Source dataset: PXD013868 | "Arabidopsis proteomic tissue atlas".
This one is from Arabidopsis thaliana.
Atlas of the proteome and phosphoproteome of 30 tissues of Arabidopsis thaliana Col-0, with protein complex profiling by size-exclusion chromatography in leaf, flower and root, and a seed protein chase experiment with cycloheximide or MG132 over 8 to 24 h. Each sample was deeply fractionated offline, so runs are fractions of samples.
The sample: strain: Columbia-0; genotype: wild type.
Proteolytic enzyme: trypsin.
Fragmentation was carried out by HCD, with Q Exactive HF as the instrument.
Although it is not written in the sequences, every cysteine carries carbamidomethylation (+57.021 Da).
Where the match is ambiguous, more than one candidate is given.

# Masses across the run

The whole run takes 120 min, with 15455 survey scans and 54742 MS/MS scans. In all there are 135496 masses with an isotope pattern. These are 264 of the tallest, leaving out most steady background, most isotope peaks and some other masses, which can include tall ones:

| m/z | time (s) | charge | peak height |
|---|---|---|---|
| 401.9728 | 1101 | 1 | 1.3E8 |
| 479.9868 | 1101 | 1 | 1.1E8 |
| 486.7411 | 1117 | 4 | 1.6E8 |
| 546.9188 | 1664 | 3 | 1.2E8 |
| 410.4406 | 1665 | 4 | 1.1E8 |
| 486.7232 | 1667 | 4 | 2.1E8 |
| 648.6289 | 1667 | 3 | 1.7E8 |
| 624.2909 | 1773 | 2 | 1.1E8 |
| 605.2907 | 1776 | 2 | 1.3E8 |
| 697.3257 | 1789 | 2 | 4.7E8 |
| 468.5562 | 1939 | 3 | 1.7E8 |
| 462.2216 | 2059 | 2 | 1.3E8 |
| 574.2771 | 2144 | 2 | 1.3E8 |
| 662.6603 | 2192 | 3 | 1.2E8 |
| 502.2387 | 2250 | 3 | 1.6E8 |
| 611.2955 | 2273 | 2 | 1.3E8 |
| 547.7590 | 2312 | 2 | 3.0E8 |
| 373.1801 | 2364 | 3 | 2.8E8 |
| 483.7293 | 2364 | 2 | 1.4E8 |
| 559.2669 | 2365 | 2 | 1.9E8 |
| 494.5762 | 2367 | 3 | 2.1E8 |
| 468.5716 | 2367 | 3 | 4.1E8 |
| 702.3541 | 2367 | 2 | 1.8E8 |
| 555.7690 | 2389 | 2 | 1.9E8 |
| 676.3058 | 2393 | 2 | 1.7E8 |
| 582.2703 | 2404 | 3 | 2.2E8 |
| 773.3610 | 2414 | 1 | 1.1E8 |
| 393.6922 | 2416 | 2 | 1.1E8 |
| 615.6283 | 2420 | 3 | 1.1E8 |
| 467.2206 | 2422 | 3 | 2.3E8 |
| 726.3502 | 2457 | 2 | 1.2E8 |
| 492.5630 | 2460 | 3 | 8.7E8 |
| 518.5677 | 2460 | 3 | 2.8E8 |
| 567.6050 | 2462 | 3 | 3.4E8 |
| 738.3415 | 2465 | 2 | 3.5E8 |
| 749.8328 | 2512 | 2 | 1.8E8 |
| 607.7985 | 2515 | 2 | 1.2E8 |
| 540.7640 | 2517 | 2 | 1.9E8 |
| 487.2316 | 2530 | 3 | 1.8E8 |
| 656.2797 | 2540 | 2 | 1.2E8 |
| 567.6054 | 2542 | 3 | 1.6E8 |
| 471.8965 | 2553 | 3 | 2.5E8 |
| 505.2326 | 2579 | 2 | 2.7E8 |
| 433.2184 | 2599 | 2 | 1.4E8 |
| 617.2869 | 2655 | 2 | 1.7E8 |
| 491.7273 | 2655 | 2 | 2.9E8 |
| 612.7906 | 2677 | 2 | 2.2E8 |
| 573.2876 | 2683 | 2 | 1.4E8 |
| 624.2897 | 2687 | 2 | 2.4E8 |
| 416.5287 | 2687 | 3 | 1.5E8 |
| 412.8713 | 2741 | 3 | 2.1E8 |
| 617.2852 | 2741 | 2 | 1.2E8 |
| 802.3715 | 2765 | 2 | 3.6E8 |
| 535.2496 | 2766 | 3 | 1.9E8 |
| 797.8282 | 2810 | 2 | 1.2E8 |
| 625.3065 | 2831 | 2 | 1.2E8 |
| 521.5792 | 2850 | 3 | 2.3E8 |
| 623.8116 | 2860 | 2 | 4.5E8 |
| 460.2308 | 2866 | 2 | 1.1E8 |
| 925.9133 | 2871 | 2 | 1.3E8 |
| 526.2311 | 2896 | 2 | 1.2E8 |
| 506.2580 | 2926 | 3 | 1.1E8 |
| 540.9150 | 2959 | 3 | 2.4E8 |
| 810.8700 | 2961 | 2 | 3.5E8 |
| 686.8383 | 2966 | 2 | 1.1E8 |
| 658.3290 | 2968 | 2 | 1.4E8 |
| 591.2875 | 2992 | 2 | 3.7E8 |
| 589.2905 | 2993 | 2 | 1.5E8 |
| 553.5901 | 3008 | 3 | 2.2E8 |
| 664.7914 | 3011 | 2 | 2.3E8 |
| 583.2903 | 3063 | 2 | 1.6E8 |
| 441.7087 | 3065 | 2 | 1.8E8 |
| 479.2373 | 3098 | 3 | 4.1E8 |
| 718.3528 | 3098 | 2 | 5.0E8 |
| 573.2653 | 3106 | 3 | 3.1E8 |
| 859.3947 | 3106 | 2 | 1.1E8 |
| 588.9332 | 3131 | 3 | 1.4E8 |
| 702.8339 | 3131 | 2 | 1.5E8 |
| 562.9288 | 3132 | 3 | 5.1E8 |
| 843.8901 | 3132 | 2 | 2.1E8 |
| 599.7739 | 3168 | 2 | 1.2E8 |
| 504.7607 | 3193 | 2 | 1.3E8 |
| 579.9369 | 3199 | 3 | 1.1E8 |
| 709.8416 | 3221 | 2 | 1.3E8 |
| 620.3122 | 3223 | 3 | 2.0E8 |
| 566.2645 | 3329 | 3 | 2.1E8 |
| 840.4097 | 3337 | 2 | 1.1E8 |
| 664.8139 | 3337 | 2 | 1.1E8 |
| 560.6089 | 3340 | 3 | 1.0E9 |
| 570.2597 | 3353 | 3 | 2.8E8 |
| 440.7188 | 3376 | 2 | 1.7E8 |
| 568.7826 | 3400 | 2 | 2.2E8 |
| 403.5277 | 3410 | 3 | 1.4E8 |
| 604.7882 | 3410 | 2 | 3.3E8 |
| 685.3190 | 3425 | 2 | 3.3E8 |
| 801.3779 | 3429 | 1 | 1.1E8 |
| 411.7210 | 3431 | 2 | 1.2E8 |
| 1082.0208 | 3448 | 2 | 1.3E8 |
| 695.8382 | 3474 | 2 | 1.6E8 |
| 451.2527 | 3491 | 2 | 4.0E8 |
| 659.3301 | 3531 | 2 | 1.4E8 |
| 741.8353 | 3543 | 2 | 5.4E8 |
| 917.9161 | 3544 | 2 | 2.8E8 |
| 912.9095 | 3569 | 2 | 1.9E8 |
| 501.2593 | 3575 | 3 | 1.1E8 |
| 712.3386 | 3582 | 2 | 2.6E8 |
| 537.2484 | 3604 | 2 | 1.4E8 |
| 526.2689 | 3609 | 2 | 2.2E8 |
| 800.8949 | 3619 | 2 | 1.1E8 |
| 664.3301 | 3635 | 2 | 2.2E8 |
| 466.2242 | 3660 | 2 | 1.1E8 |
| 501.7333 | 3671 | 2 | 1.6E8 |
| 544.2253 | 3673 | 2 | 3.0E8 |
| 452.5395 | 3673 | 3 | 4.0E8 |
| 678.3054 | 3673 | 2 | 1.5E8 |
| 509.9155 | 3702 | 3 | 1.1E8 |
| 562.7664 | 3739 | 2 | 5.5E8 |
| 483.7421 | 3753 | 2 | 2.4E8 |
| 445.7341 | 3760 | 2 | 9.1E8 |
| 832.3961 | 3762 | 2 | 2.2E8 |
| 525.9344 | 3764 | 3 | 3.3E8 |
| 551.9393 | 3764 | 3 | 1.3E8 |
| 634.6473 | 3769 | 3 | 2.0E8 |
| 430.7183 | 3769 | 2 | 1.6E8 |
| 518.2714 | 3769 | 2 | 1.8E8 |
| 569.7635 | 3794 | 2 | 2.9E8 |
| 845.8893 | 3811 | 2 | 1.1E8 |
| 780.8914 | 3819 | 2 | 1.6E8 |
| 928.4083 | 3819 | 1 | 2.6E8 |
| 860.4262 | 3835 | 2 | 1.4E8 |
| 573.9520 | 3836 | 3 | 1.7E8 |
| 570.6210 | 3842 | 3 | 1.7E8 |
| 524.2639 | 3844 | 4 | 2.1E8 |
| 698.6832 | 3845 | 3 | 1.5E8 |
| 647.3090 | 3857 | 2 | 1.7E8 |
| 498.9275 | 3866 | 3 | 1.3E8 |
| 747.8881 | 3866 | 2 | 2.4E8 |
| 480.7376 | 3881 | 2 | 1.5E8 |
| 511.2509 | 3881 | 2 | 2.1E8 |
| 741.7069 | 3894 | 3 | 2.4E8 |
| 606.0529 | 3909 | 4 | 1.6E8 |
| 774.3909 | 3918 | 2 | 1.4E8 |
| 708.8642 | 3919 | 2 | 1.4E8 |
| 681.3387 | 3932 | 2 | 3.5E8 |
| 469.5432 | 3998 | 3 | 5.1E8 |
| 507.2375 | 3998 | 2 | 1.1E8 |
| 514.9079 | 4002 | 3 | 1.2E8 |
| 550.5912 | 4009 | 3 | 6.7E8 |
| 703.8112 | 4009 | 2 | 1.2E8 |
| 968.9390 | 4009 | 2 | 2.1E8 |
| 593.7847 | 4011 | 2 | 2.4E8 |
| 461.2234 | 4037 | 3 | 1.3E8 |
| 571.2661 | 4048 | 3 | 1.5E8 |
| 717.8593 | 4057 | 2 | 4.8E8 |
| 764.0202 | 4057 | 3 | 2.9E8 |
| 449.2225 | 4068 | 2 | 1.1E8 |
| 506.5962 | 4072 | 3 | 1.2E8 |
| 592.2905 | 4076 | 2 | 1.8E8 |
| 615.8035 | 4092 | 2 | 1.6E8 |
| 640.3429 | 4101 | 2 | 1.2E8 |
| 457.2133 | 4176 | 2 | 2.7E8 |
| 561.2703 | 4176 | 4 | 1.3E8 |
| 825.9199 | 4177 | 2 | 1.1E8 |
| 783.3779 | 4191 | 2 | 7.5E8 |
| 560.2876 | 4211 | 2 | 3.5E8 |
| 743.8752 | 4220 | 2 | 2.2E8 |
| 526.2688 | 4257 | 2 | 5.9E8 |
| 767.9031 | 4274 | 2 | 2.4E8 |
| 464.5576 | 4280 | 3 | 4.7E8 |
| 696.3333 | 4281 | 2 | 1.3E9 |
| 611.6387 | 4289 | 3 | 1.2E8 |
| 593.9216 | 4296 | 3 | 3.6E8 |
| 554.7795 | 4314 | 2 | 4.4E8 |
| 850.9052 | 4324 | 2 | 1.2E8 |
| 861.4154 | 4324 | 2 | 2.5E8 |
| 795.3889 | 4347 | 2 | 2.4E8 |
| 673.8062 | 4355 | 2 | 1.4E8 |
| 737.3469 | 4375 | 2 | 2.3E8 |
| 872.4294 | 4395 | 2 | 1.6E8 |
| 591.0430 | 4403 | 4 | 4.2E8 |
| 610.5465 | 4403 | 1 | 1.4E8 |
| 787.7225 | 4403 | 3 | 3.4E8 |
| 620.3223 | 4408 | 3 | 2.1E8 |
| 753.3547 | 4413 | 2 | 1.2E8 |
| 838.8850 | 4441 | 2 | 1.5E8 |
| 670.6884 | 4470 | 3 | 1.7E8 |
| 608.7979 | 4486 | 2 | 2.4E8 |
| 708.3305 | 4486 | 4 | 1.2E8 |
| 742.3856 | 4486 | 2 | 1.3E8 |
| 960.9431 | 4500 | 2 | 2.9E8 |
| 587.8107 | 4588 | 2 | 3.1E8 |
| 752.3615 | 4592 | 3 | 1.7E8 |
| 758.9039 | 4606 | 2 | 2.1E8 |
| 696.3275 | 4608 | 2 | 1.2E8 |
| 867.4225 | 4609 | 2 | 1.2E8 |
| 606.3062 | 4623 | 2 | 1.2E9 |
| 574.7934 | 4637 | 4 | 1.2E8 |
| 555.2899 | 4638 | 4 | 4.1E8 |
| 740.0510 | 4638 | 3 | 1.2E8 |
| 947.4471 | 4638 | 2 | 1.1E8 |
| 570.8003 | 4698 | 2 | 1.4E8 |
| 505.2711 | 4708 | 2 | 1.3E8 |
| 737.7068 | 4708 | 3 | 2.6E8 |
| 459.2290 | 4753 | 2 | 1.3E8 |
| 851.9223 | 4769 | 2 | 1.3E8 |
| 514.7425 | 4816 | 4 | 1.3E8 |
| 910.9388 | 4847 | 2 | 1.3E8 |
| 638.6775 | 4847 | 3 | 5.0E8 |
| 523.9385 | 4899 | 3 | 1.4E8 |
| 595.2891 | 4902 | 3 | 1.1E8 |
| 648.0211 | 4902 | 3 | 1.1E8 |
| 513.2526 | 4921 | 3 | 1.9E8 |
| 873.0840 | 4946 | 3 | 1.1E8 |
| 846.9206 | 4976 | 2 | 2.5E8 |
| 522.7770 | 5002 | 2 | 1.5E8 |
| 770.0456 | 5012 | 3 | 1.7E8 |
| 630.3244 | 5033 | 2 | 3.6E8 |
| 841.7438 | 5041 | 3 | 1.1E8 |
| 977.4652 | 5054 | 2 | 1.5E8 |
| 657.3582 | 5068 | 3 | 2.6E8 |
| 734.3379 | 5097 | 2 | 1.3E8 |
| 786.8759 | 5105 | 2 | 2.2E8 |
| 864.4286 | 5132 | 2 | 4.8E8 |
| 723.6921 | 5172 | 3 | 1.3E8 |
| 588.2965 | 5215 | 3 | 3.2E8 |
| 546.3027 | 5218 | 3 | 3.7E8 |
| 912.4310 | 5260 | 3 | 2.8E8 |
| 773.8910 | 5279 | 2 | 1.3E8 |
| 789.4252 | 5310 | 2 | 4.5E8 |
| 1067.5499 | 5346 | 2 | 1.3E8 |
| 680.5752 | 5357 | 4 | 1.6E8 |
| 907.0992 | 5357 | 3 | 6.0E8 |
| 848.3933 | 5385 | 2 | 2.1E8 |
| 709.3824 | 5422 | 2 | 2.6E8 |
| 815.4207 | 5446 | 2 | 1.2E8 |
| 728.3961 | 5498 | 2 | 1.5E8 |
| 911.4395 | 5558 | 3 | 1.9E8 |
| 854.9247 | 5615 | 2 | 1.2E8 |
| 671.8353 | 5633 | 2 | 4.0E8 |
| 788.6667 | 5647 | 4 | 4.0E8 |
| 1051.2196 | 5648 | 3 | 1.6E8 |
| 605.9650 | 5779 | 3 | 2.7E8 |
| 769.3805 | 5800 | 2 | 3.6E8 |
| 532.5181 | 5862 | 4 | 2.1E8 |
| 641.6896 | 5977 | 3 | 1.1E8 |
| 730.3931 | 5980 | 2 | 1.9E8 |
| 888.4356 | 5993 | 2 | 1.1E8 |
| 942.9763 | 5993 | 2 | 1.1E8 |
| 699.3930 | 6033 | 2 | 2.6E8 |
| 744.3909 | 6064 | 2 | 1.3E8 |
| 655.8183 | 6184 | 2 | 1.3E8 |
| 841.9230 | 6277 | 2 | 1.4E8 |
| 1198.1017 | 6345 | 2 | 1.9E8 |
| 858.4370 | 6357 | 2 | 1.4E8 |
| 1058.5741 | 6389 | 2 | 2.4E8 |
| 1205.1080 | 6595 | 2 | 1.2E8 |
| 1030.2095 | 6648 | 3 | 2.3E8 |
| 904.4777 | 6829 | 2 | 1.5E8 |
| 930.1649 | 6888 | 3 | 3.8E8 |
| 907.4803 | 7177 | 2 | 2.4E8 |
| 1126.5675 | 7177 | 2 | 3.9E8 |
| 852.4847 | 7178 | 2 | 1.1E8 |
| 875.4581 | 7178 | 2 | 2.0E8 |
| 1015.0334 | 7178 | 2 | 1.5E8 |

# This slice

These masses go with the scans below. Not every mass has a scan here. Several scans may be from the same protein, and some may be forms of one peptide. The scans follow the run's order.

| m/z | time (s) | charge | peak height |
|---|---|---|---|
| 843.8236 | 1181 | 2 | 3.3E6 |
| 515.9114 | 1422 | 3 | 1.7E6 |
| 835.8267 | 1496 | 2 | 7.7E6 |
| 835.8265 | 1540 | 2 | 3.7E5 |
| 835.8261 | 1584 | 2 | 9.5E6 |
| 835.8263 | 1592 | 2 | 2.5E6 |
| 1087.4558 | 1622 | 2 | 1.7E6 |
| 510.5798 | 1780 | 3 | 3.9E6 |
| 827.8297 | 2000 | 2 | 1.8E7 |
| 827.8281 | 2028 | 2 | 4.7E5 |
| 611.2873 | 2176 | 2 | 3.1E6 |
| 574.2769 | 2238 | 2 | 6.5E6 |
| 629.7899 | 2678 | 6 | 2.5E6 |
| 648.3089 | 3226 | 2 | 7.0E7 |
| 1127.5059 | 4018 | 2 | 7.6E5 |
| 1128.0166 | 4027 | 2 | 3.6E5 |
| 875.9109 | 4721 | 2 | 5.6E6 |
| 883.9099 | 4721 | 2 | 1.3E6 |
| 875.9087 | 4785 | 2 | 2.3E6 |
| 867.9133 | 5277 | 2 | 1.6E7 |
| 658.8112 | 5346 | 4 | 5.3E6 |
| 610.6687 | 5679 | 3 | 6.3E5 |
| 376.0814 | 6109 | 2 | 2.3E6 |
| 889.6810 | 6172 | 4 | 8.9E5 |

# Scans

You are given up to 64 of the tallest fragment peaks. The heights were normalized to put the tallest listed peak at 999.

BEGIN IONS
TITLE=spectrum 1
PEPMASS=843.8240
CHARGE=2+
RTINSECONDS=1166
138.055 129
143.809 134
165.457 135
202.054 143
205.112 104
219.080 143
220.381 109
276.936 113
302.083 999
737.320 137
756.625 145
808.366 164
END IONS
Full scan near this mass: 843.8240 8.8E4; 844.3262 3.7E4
Ions assigned: y6 at 737.320, y7 at 808.366, b2 at 219.080
Proposed peptides:
* AM(ox)CEQNEANEEAM(ox)K - 60%
Source protein: hypothetical protein (AT9943_LOCUS22595, A0A7G2FNP1), if the peptide is right

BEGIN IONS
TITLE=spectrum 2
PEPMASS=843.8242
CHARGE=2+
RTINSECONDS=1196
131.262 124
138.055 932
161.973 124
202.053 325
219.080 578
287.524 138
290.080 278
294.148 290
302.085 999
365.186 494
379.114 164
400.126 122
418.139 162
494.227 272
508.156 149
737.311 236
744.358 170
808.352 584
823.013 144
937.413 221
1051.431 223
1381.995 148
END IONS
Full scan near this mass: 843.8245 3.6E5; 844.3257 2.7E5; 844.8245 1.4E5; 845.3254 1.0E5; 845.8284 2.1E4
Ions assigned: y2 at 294.148, y3 at 365.186, y4 at 494.227, y6 at 737.311, y7 at 808.352, y9 at 1051.431, b2 at 219.080, b3 at 379.114, b4 at 508.156, internal CE at 290.080, internal CEQ-H2O at 400.126, internal CEQ at 418.139
Proposed peptides:
* AM(ox)CEQNEANEEAM(ox)K - 99%
Source protein: hypothetical protein (AT9943_LOCUS22595, A0A7G2FNP1)

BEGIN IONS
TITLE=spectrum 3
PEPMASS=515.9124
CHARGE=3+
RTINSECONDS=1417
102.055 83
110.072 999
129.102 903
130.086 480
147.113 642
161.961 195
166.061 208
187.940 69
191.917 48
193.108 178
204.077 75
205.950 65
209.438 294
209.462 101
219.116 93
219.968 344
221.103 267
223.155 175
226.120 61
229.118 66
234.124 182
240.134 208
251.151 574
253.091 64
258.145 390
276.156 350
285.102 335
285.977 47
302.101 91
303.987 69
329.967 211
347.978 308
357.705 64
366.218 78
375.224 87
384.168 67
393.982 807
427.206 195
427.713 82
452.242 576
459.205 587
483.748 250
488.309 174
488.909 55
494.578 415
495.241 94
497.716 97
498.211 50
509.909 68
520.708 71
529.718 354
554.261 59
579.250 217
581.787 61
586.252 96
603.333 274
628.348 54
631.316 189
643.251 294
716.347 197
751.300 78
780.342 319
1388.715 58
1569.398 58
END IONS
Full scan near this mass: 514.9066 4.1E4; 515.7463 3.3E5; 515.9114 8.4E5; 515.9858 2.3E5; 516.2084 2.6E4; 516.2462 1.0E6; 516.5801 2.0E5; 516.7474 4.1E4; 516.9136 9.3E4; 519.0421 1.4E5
Ions assigned: y1 at 147.113, y2 at 276.156, y3 at 375.224, y4 at 488.309, y5 at 603.333, y6++ at 366.218, y8++ at 452.242, y11++ at 581.787, y12++ at 631.316, b2 at 285.102, b3 at 384.168, b4++ at 221.103, b6 at 643.251, b10++ at 529.718, b11++ at 586.252, y1-H2O at 129.102, y1-NH3 at 130.086, y2-H2O at 258.145, y6-NH3++ at 357.705, b6-CH4SO at 579.250, b8-CH4SO at 751.300, b10-H2O++ at 520.708, precursor-CH4SO+++ at 494.578, precursor-H2O+++ at 509.909, internal DI at 229.118, imm. E at 102.055, imm. H at 110.072
Proposed peptides:
* HM(ox)VGSDGDKDIVEK - 99%
Source protein: hypothetical protein (AT9943_LOCUS22595, A0A7G2FNP1)

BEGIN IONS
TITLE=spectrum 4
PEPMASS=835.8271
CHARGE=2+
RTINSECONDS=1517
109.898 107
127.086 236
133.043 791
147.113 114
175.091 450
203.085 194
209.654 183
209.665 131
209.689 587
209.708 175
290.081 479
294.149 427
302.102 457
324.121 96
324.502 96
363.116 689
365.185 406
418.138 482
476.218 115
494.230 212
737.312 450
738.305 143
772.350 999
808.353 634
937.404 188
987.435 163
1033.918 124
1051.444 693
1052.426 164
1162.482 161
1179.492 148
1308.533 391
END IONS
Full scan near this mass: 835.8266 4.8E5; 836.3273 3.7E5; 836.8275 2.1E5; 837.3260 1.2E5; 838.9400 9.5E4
Against scan 2, this peptide measures about 15.99 Da lighter. Recurring here: that scan's y2, y3, y4, y6, y7 and y9. Moved by the same mass: scan 2's b2 to 203.085, b3 to 363.116.
Ions assigned: y1 at 147.113, y2 at 294.149, y3 at 365.185, y4 at 494.230, y6 at 737.312, y7 at 808.353, y8 at 937.404, y9 at 1051.444, y10 at 1179.492, y11 at 1308.533, b2 at 203.085, b3 at 363.116, y4-H2O at 476.218, y9-CH4SO at 987.435, y10-NH3 at 1162.482, a2 at 175.091, internal CE at 290.081, internal CEQ at 418.138, imm. C(cam) at 133.043
Proposed peptides:
* AMCEQNEANEEAM(ox)K - 99%
Source protein: hypothetical protein (AT9943_LOCUS22595, A0A7G2FNP1)

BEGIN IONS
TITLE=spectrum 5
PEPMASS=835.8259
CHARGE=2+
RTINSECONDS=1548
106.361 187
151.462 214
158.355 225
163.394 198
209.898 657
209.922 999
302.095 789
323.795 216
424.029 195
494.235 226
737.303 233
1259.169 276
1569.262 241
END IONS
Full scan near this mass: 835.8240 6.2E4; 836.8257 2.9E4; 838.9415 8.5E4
Ions assigned: y4 at 494.235, y6 at 737.303
Proposed peptides:
* AMCEQNEANEEAM(ox)K - 55%
Source protein: hypothetical protein (AT9943_LOCUS22595, A0A7G2FNP1), if the peptide is right

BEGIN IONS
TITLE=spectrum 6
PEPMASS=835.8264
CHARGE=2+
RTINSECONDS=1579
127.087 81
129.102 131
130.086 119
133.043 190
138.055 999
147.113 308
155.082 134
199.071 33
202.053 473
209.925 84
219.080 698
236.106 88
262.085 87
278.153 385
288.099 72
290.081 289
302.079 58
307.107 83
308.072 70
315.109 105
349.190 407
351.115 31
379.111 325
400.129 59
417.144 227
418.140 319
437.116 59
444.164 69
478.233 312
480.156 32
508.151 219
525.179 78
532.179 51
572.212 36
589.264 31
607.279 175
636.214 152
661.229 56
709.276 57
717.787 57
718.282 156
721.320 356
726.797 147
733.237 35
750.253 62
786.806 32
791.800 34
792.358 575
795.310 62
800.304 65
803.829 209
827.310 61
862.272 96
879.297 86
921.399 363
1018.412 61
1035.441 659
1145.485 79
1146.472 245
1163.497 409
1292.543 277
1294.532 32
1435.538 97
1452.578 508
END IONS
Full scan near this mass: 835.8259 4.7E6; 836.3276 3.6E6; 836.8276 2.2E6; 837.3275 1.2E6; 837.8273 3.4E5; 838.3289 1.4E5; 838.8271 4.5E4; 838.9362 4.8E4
Compared with scan 2, the neutral mass is about 16.00 Da lighter. The peaks in common include scan 2's b2, b3 and b4. Moved by the same mass: scan 2's y2 to 278.153, y3 to 349.190, y4 to 478.233, y6 to 721.320, y7 to 792.358.
Ions assigned: y1 at 147.113, y2 at 278.153, y3 at 349.190, y4 at 478.233, y5 at 607.279, y6 at 721.320, y7 at 792.358, y8 at 921.399, y9 at 1035.441, y10 at 1163.497, y11 at 1292.543, y12 at 1452.578, y12++ at 726.797, y13++ at 800.304, b2 at 219.080, b3 at 379.111, b4 at 508.151, b5 at 636.214, b6 at 750.253, b7 at 879.297, y1-H2O at 129.102, y1-NH3 at 130.086, y5-H2O at 589.264, y9-NH3 at 1018.412, y10-H2O at 1145.485, y10-NH3 at 1146.472, y12-NH3 at 1435.538, y12-H2O++ at 717.787, y12-NH3++ at 718.282, y13-NH3++ at 791.800, b2-CH4SO at 155.082, b5-CH4SO at 572.212, b7-NH3 at 862.272, a3 at 351.115, a4 at 480.156, precursor-CH4SO++ at 803.829, precursor-NH3++ at 827.310, internal CE-CO at 262.085, internal CE at 290.081, internal M(ox)C at 308.072, internal CEQ-H2O at 400.129, internal CEQ at 418.140, internal M(ox)CE at 437.116, internal CEQN at 532.179, imm. C(cam) at 133.043
Proposed peptides:
* AM(ox)CEQNEANEEAMK - 99%
Source protein: hypothetical protein (AT9943_LOCUS22595, A0A7G2FNP1)

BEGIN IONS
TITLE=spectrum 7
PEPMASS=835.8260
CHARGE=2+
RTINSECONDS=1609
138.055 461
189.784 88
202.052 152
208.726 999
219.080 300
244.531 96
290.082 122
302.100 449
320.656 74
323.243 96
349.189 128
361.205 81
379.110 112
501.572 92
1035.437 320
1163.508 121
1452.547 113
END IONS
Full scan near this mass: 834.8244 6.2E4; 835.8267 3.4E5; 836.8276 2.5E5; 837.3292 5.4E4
Same precursor as scan 6. Recurring here: scan 6's b2, b3, y3, y9 and y10.
Ions assigned: y3 at 349.189, y9 at 1035.437, y10 at 1163.508, b2 at 219.080, b3 at 379.110
Proposed peptides:
* AM(ox)CEQNEANEEAMK - 90%
Source protein: hypothetical protein (AT9943_LOCUS22595, A0A7G2FNP1)

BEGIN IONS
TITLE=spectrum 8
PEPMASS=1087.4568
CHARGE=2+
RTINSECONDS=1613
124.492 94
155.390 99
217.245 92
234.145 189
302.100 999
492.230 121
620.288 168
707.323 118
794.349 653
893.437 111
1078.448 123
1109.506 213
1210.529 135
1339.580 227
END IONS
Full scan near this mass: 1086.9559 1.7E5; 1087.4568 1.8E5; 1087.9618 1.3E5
Ions assigned: y2 at 234.145, y4 at 492.230, y5 at 620.288, y6 at 707.323, y7 at 794.349, y8 at 893.437, y10 at 1109.506, y11 at 1210.529, y12 at 1339.580, precursor-NH3++ at 1078.448
Proposed peptides:
* STGSGDGGSQETSEVSSQEESK via the M+1 peak - 90%
Source protein: Uncharacterized protein (At2g22795, F4IKG5)

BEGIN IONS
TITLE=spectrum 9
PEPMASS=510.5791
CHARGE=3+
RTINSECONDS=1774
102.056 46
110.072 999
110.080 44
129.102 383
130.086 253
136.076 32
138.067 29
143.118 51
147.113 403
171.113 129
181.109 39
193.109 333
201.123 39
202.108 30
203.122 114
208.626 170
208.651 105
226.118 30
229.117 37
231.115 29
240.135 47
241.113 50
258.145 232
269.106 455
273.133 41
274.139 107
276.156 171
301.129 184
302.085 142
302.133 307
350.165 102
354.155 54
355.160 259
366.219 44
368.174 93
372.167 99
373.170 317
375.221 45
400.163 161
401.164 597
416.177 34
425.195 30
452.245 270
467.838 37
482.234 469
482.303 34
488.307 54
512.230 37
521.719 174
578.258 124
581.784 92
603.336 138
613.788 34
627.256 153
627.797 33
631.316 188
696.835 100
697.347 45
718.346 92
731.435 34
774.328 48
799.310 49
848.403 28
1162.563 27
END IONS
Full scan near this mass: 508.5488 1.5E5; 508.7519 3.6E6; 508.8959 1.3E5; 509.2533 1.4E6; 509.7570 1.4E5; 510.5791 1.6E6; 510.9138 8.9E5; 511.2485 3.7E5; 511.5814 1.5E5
Relative to scan 3, the neutral mass is about 16.00 Da lighter. Recurring here: that scan's y2, y3, y4, y5, y6++, y8++, y11++ and y12++. Moved by the same mass, divided by the ion's charge: scan 3's b2 to 269.106, b3 to 368.174, b6 to 627.256, b10++ to 521.719, b11++ to 578.258.
Ions assigned: y1 at 147.113, y2 at 276.156, y3 at 375.221, y4 at 488.307, y5 at 603.336, y6 at 731.435, y6++ at 366.219, y8++ at 452.245, y11 at 1162.563, y11++ at 581.784, y12++ at 631.316, y13++ at 696.835, b2 at 269.106, b3 at 368.174, b4 at 425.195, b5 at 512.230, b6 at 627.256, b8 at 799.310, b8++ at 400.163, b10++ at 521.719, b11++ at 578.258, b12++ at 627.797, y1-H2O at 129.102, y1-NH3 at 130.086, y2-H2O at 258.145, b3-H2O at 350.165, a2 at 241.113, internal DI-CO at 201.123, internal MV-CO at 203.122, internal DI at 229.117, internal MV at 231.115, internal DGDK at 416.177, imm. E at 102.056, imm. H at 110.072
Proposed peptides:
* HMVGSDGDKDIVEK - 99%
Source protein: hypothetical protein (AT9943_LOCUS22595, A0A7G2FNP1)

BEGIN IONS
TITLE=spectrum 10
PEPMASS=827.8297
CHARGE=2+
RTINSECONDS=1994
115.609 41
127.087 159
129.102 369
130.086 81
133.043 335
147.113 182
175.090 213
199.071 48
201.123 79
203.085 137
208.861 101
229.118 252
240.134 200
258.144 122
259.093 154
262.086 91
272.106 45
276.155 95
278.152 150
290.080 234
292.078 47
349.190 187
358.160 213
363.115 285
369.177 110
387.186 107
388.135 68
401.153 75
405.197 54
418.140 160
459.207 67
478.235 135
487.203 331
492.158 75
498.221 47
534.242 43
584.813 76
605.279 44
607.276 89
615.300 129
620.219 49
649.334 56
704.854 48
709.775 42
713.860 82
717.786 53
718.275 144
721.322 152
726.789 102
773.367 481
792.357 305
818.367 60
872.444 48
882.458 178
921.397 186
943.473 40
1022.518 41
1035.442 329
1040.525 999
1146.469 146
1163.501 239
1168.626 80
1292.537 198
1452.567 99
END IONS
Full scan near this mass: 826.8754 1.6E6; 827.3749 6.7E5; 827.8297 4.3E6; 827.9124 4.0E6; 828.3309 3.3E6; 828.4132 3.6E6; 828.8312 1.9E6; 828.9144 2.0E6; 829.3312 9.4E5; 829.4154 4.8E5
Against scan 7, the neutral mass is about 15.99 Da lighter. Shared peaks include that scan's y3, y9 and y10. Shifted by that mass: scan 7's b2 to 203.085, b3 to 363.115.
Ions assigned: y1 at 147.113, y2 at 278.152, y3 at 349.190, y4 at 478.235, y5 at 607.276, y6 at 721.322, y7 at 792.357, y8 at 921.397, y9 at 1035.442, y10 at 1163.501, y11 at 1292.537, y12 at 1452.567, y12++ at 726.789, b2 at 203.085, b3 at 363.115, b4 at 492.158, b5 at 620.219, y1-H2O at 129.102, y1-NH3 at 130.086, y10-NH3 at 1146.469, y12-H2O++ at 717.786, y12-NH3++ at 718.275, a2 at 175.090, internal CEQ at 418.140, imm. C(cam) at 133.043
Proposed peptides:
* AMCEQNEANEEAMK - 99%
Source protein: hypothetical protein (AT9943_LOCUS22595, A0A7G2FNP1)
Likely also present: VEEEKPAVPAAEEEK, charge 2, m/z 827.91; its peaks: b2 at 229.118, y2 at 276.155, b3 at 358.160, y3 at 405.197, b4 at 487.203, y4 at 534.242, y5 at 605.279, b5 at 615.300, y7 at 773.367, b8 at 882.458, y9 at 943.473, y10 at 1040.525, y11 at 1168.626

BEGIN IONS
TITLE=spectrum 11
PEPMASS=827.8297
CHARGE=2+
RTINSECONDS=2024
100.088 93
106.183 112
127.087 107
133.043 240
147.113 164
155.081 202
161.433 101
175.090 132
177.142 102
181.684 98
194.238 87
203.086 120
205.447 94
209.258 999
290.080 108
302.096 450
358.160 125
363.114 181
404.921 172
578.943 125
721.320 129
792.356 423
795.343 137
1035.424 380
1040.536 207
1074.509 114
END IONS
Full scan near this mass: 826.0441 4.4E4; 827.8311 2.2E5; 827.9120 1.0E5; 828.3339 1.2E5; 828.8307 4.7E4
The same precursor as scan 10. Recurring here: scan 10's b2, b3, y1, y6, y7 and y9.
Ions assigned: y1 at 147.113, y6 at 721.320, y7 at 792.356, y9 at 1035.424, b2 at 203.086, b3 at 363.114, a2 at 175.090, imm. C(cam) at 133.043
Proposed peptides:
* AMCEQNEANEEAMK - 90%
Source protein: hypothetical protein (AT9943_LOCUS22595, A0A7G2FNP1)

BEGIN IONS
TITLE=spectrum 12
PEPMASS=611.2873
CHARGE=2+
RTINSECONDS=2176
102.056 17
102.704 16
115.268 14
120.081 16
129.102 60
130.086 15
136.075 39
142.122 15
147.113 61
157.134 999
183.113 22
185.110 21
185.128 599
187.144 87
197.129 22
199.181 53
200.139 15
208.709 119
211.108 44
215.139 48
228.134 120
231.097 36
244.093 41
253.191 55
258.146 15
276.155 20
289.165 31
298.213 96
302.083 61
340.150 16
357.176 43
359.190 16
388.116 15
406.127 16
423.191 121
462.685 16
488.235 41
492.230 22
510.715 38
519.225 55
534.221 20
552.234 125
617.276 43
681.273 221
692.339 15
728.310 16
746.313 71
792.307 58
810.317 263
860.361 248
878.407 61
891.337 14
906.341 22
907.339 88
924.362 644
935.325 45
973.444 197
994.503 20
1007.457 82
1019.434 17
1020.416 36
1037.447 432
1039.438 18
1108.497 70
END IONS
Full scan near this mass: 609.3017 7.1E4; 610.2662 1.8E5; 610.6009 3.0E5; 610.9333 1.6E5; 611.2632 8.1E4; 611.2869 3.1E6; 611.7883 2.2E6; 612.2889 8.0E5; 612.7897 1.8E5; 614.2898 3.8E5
Ions assigned: y1 at 147.113, y2 at 276.155, y3 at 423.191, y4 at 552.234, y5 at 681.273, y6 at 810.317, y7 at 924.362, y7++ at 462.685, y8 at 1037.447, y8++ at 519.225, b2 at 185.128, b3 at 298.213, y1-H2O at 129.102, y1-NH3 at 130.086, y2-H2O at 258.146, y3-CH4SO at 359.190, y4-CH4SO at 488.235, y4-H2O at 534.221, y6-H2O at 792.307, y7-CH4SO at 860.361, y7-NH3 at 907.339, y8-CH4SO at 973.444, y8-H2O at 1019.434, y8-NH3 at 1020.416, y8-NH3++ at 510.715, a2 at 157.134, internal IN-CO at 200.139, internal IN at 228.134, internal NE at 244.093, internal INE at 357.176, internal EEM(ox)-H2O at 388.116, internal EEM(ox) at 406.127, imm. E at 102.056
Proposed peptides:
* AIINEEEM(ox)EK - 99%
Source protein: hypothetical protein (AT9943_LOCUS22595, A0A7G2FNP1)
Likely also present: ITEGESITEDK, charge 2, m/z 611.29; its peaks: b2 at 215.139, y4 at 492.230, b6 at 617.276, y8 at 878.407, y9 at 1007.457, y10 at 1108.497

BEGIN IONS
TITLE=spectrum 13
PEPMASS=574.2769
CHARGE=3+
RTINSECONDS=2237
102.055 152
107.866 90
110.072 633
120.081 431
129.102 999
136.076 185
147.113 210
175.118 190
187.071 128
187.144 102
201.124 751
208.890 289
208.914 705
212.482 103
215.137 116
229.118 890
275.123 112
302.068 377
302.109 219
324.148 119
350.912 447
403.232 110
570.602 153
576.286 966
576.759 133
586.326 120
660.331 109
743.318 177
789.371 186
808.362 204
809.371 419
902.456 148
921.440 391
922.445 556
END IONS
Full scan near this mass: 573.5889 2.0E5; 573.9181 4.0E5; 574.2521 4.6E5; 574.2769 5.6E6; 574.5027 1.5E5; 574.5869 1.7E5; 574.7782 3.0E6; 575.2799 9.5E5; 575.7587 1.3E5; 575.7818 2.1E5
Ions assigned: no ion series assigned
Proposed peptides: no peptide assigned

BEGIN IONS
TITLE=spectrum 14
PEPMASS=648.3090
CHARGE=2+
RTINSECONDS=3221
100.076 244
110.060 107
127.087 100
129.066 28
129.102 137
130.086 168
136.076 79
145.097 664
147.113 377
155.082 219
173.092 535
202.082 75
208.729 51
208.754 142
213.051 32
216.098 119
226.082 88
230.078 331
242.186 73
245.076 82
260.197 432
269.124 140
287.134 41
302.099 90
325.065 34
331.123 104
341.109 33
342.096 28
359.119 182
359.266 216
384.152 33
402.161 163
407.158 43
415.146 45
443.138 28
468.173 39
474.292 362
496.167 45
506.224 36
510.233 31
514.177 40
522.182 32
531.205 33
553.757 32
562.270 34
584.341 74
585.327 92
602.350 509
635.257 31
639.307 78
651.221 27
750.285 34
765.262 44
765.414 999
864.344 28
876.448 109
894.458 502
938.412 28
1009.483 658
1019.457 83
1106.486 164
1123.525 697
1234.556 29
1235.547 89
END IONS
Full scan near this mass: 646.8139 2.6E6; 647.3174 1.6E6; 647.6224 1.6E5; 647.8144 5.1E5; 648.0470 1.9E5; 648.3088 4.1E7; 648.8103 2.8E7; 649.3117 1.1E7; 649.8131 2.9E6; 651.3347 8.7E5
Ions assigned: y1 at 147.113, y2 at 260.197, y3 at 359.266, y4 at 474.292, y5 at 602.350, y6 at 765.414, y7 at 894.458, y8 at 1009.483, y9 at 1123.525, y9++ at 562.270, b2 at 173.092, b3 at 287.134, b4 at 402.161, b5 at 531.205, y1-H2O at 129.102, y1-NH3 at 130.086, y2-H2O at 242.186, y5-H2O at 584.341, y5-NH3 at 585.327, y7-H2O at 876.448, y9-NH3++ at 553.757, b2-H2O at 155.082, b3-H2O at 269.124, b4-H2O at 384.152, b5-NH3 at 514.177, a2 at 145.097, precursor-H2O++ at 639.307, internal ND-CO at 202.082, internal TN at 216.098, internal ND at 230.078, internal DE at 245.076, internal TND at 331.123, internal NDE-H2O at 341.109, internal NDE at 359.119, internal YQD at 407.158, internal YQDV at 506.224, internal NDEY at 522.182, imm. Y at 136.076
Proposed peptides:
* ATNDEYQDVLK - 99%
Source protein: hypothetical protein (AT9943_LOCUS22595, A0A7G2FNP1)

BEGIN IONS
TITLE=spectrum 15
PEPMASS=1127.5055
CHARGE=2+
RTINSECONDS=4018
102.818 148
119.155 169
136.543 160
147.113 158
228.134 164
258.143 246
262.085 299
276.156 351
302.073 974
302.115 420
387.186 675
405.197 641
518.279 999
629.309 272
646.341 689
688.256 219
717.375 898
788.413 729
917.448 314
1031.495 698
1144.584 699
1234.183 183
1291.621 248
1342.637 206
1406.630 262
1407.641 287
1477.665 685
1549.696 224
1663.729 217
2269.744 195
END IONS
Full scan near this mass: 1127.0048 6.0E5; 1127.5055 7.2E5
Ions assigned: y1 at 147.113, y2 at 276.156, y3 at 405.197, y4 at 518.279, b2 at 258.143, b3 at 387.186, y5-H2O at 629.309
Proposed peptides:
* EKESEGIVSNEDSNSEIEEK via the M+2 peak - 75%
* EKESEGIVSN(deam)EDSNSEIEEK via the M+1 peak - 10%
Source protein: Uncharacterized protein (At2g22795, F4IKG5)

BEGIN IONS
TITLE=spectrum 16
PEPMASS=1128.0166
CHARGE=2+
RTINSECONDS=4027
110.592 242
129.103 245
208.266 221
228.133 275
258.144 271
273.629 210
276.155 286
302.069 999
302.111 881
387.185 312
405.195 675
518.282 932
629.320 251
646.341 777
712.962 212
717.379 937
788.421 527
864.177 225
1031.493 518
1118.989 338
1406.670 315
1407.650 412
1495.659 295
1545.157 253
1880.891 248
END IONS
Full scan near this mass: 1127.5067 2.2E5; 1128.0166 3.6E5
Ions assigned: y2 at 276.155, y3 at 405.195, y4 at 518.282, b2 at 258.144, b3 at 387.185, y1-H2O at 129.103, y5-H2O at 629.320
Proposed peptides:
* EKESEGIVSNEDSNSEIEEK via the M+3 peak - 85%
Source protein: Uncharacterized protein (At2g22795, F4IKG5)

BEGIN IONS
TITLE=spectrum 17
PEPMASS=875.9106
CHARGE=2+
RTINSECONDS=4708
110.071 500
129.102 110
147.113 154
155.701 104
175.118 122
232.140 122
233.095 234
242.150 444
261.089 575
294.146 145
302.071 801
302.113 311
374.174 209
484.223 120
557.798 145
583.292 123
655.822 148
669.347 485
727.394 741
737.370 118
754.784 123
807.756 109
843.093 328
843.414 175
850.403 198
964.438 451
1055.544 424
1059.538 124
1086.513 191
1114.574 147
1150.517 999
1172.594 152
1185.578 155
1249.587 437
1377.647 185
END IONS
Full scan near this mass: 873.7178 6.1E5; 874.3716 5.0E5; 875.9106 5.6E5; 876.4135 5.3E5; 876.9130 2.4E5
Ions assigned: y1 at 147.113, y2 at 294.146, y7 at 850.403, y8 at 964.438, y9 at 1150.517, y10 at 1249.587, y11 at 1377.647, b2 at 261.089, b3 at 374.174, b9 at 1086.513, y1-H2O at 129.102, b4-H2O at 484.223, b5-H2O at 583.292, a2 at 233.095, internal IQ at 242.150
Proposed peptides:
* EMIQVWNANEELM(ox)K - 99%
Source protein: hypothetical protein (AT9943_LOCUS22595, A0A7G2FNP1)

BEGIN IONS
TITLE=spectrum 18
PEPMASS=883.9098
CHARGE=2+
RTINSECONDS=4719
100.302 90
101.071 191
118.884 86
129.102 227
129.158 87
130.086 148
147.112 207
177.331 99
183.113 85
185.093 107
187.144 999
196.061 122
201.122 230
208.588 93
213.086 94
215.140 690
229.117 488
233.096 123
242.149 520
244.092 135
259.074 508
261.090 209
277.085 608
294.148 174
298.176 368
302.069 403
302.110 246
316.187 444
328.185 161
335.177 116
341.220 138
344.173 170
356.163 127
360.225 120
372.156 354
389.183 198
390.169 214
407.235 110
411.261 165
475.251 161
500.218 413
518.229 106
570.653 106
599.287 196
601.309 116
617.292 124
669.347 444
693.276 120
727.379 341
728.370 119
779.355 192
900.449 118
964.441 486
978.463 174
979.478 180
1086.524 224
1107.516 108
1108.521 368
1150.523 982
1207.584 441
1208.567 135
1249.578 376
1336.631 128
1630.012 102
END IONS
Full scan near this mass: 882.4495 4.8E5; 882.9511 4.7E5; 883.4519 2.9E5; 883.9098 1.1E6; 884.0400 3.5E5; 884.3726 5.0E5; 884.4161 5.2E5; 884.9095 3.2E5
Relative to scan 17, the neutral mass is about 16.00 Da heavier. The peaks in common include that scan's y1, y2, y8, y9 and y10. Moved by the same mass: scan 17's b2 to 277.085, b3 to 390.169.
Ions assigned: y1 at 147.112, y2 at 294.148, y3 at 407.235, y6 at 779.355, y8 at 964.441, y9 at 1150.523, y10 at 1249.578, b2 at 277.085, b3 at 390.169, b4 at 518.229, b5 at 617.292, y1-H2O at 129.102, y1-NH3 at 130.086, y9-CH4SO at 1086.524, b2-CH4SO at 213.086, b2-H2O at 259.074, b3-H2O at 372.156, b4-H2O at 500.218, b5-H2O at 599.287, internal IQV at 341.220, internal M(ox)IQ at 389.183, imm. Q at 101.071
Proposed peptides:
* EM(ox)IQVWNANEELM(ox)K - 99%
Source protein: hypothetical protein (AT9943_LOCUS22595, A0A7G2FNP1)

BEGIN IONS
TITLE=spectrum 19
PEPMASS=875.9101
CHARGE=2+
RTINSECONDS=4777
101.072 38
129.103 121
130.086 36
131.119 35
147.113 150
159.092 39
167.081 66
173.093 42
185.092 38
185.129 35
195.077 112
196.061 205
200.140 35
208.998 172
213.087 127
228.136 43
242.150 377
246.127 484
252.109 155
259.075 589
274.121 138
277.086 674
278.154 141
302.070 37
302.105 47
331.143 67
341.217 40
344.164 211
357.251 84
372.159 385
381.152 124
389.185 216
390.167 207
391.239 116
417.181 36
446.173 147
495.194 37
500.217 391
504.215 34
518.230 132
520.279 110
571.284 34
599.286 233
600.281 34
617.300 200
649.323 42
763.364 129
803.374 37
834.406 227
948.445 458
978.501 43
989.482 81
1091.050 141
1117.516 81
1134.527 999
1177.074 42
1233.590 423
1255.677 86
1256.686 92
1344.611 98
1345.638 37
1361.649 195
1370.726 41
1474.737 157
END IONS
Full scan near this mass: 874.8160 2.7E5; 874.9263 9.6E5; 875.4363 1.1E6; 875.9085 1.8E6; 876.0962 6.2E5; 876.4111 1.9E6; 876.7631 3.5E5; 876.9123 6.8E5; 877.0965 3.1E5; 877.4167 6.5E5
Against scan 18, the neutral mass is about 16.00 Da lighter. Shared peaks include that scan's b2, b3, b4, b5 and y1. Shifted by that mass: scan 18's y2 to 278.154, y3 to 391.239, y6 to 763.364, y8 to 948.445, y9 to 1134.527.
Ions assigned: y1 at 147.113, y2 at 278.154, y3 at 391.239, y4 at 520.279, y5 at 649.323, y6 at 763.364, y7 at 834.406, y8 at 948.445, y9 at 1134.527, y10 at 1233.590, y11 at 1361.649, y12 at 1474.737, b2 at 277.086, b3 at 390.167, b4 at 518.230, b5 at 617.300, b6 at 803.374, y1-H2O at 129.103, y1-NH3 at 130.086, y9-NH3 at 1117.516, y11-NH3 at 1344.611, b2-CH4SO at 213.087, b2-H2O at 259.075, b3-H2O at 372.159, b4-H2O at 500.217, b5-H2O at 599.286, internal QV-CO at 200.140, internal QV at 228.136, internal IQ at 242.150, internal IQV at 341.217, internal M(ox)IQ at 389.185, imm. Q at 101.072, imm. W at 159.092
Proposed peptides:
* EM(ox)IQVWNANEELMK - 99%
Source protein: hypothetical protein (AT9943_LOCUS22595, A0A7G2FNP1)

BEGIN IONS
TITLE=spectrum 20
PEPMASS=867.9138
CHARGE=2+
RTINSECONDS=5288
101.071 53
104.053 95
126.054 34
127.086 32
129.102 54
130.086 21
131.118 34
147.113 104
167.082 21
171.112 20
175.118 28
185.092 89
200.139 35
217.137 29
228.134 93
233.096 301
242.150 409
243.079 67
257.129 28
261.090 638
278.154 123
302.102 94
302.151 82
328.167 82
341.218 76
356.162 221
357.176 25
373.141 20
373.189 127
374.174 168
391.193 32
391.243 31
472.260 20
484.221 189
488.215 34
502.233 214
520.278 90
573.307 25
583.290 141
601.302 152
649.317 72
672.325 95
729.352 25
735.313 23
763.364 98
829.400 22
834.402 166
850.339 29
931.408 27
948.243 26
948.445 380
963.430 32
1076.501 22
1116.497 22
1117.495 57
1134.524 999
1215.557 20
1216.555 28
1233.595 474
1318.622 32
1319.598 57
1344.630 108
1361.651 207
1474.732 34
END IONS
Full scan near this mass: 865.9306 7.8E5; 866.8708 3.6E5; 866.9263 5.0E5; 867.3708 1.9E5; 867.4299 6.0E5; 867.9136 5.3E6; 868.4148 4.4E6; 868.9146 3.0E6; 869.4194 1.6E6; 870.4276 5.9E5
Against scan 19, the neutral mass is about 15.99 Da lighter. Shared peaks include scan 19's y5, y6, y7, y8, y9, y10, y11 and y12. Moved by the same mass: scan 19's b2 to 261.090, b3 to 374.174, b4 to 502.233, b5 to 601.302.
Ions assigned: y1 at 147.113, y2 at 278.154, y4 at 520.278, y5 at 649.317, y6 at 763.364, y7 at 834.402, y8 at 948.445, y9 at 1134.524, y10 at 1233.595, y11 at 1361.651, y12 at 1474.732, b2 at 261.090, b3 at 374.174, b4 at 502.233, b5 at 601.302, b10 at 1215.557, y1-H2O at 129.102, y1-NH3 at 130.086, y9-NH3 at 1117.495, y10-NH3 at 1216.555, y11-NH3 at 1344.630, y11-H2O++ at 672.325, y12-NH3++ at 729.352, b2-H2O at 243.079, b3-H2O at 356.162, b4-H2O at 484.221, b5-H2O at 583.290, a2 at 233.096, a5 at 573.307, internal QV-CO at 200.139, internal QV at 228.134, internal IQ at 242.150, internal IQV at 341.218, internal MIQ at 373.189, imm. Q at 101.071, imm. M at 104.053
Proposed peptides:
* EMIQVWNANEELMK - 99%
Source protein: hypothetical protein (AT9943_LOCUS22595, A0A7G2FNP1)
Likely also present: GLMIGNALLDDETDQK, charge 2, m/z 866.92; its peaks: b2 at 171.112, b3 at 302.151, b5 at 472.260, y6 at 735.313, y7 at 850.339, y8 at 963.430

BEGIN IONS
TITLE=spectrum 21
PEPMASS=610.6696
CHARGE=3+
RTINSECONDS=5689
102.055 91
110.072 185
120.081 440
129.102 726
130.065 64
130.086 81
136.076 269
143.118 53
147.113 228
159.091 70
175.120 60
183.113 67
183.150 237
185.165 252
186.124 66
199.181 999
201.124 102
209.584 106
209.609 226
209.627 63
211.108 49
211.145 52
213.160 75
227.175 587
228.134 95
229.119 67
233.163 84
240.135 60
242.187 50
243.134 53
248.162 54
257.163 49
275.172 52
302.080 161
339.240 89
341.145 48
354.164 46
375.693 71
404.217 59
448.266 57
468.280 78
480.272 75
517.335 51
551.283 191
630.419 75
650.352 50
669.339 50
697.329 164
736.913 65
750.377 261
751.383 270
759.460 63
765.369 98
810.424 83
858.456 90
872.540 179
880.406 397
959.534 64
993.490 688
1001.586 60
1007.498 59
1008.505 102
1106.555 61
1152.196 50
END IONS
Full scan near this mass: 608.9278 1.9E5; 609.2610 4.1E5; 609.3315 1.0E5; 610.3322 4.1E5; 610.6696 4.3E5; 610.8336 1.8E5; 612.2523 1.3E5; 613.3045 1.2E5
Ions assigned: y1 at 147.113, y4 at 517.335, y5 at 630.419, y6 at 759.460, y7 at 872.540, y8 at 1001.586, y12++ at 736.913, y14++ at 858.456, b2 at 228.134, y1-H2O at 129.102, y1-NH3 at 130.086, y2-H2O at 242.187, b2-NH3 at 211.108, imm. E at 102.055
Proposed peptides:
* LNETQELELEIEKLK via the M+1 peak - 90%
Source protein: hypothetical protein (AT9943_LOCUS22595, A0A7G2FNP1)

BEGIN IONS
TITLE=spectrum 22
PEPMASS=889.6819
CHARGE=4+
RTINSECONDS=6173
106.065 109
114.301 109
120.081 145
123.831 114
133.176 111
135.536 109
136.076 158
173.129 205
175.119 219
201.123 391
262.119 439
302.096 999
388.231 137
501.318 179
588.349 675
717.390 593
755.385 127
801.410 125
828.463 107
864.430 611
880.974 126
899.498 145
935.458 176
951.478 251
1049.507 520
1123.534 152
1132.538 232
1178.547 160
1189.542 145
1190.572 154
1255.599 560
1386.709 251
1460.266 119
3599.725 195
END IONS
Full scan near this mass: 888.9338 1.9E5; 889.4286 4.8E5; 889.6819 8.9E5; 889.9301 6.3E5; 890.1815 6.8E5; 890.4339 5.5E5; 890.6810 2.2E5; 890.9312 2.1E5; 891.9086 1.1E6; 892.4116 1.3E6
Ions assigned: y1 at 175.119, y3 at 388.231, y4 at 501.318, y5 at 588.349, y6 at 717.390, y7 at 864.430, y8 at 935.458, y9 at 1049.507, y10 at 1178.547, b2 at 201.123, b11 at 1255.599, b17++ at 951.478, b21++ at 1132.538, a2 at 173.129, imm. Y at 136.076
Proposed peptides:
* SIVQAVQHYNDPHVLAEMSSGLENAM(ox)ESLNVR via the M+1 peak - 90%
Source protein: Pyridoxal 5'-phosphate synthase-like subunit PDX1.2 (PDX12, Q9ZNR6)

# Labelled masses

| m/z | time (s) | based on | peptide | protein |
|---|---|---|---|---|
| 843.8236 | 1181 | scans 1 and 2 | AM(ox)CEQNEANEEAM(ox)K | hypothetical protein (A0A7G2FNP1) |
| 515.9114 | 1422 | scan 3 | HM(ox)VGSDGDKDIVEK | hypothetical protein (A0A7G2FNP1) |
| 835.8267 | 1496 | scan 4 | AMCEQNEANEEAM(ox)K | hypothetical protein (A0A7G2FNP1) |
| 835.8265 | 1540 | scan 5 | AMCEQNEANEEAM(ox)K (uncertain) | hypothetical protein (A0A7G2FNP1), if the peptide is right |
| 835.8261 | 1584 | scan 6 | AM(ox)CEQNEANEEAMK | hypothetical protein (A0A7G2FNP1) |
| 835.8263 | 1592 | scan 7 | AM(ox)CEQNEANEEAMK | hypothetical protein (A0A7G2FNP1) |
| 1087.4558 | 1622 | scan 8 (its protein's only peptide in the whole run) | STGSGDGGSQETSEVSSQEESK via the M+1 peak | Uncharacterized protein (F4IKG5) (rests on one peptide) |
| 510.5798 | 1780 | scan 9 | HMVGSDGDKDIVEK | hypothetical protein (A0A7G2FNP1) |
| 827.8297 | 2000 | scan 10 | AMCEQNEANEEAMK | hypothetical protein (A0A7G2FNP1) |
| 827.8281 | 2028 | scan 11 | AMCEQNEANEEAMK | hypothetical protein (A0A7G2FNP1) |
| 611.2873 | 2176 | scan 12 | AIINEEEM(ox)EK | hypothetical protein (A0A7G2FNP1) |
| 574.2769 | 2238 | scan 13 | unknown | - |
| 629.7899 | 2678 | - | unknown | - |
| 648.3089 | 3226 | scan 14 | ATNDEYQDVLK | hypothetical protein (A0A7G2FNP1) |
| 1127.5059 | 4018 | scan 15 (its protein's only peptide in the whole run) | EKESEGIVSNEDSNSEIEEK via the M+2 peak (uncertain) | Uncharacterized protein (F4IKG5) (rests on one peptide) |
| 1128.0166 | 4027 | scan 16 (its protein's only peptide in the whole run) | EKESEGIVSNEDSNSEIEEK via the M+3 peak | Uncharacterized protein (F4IKG5) (rests on one peptide) |
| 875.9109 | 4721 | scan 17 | EMIQVWNANEELM(ox)K | hypothetical protein (A0A7G2FNP1) |
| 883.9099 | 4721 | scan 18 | EM(ox)IQVWNANEELM(ox)K | hypothetical protein (A0A7G2FNP1) |
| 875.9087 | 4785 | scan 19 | EM(ox)IQVWNANEELMK | hypothetical protein (A0A7G2FNP1) |
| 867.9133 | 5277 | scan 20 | EMIQVWNANEELMK | hypothetical protein (A0A7G2FNP1) |
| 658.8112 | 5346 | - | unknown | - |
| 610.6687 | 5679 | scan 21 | LNETQELELEIEKLK via the M+1 peak | hypothetical protein (A0A7G2FNP1) |
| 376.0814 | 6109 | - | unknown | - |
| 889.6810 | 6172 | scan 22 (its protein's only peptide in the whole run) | SIVQAVQHYNDPHVLAEMSSGLENAM(ox)ESLNVR via the M+1 peak | PDX12 (rests on one peptide) |

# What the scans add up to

- Scans 2, 3, 4, 6, 7, 9, 10, 11, 12, 14, 17, 18, 19, 20 and 21: 6 peptides of hypothetical protein (AT9943_LOCUS22595, A0A7G2FNP1). These scans cover residues 265-274, 285-298, 321-335, 343-356 and 384-408 of its 855 residues. Scans 1 and 5 may belong here too.
- Scans 8, 15 and 16: 2 peptides of Uncharacterized protein (At2g22795, F4IKG5). These scans cover residues 112-131 and 408-429 of its 734 residues.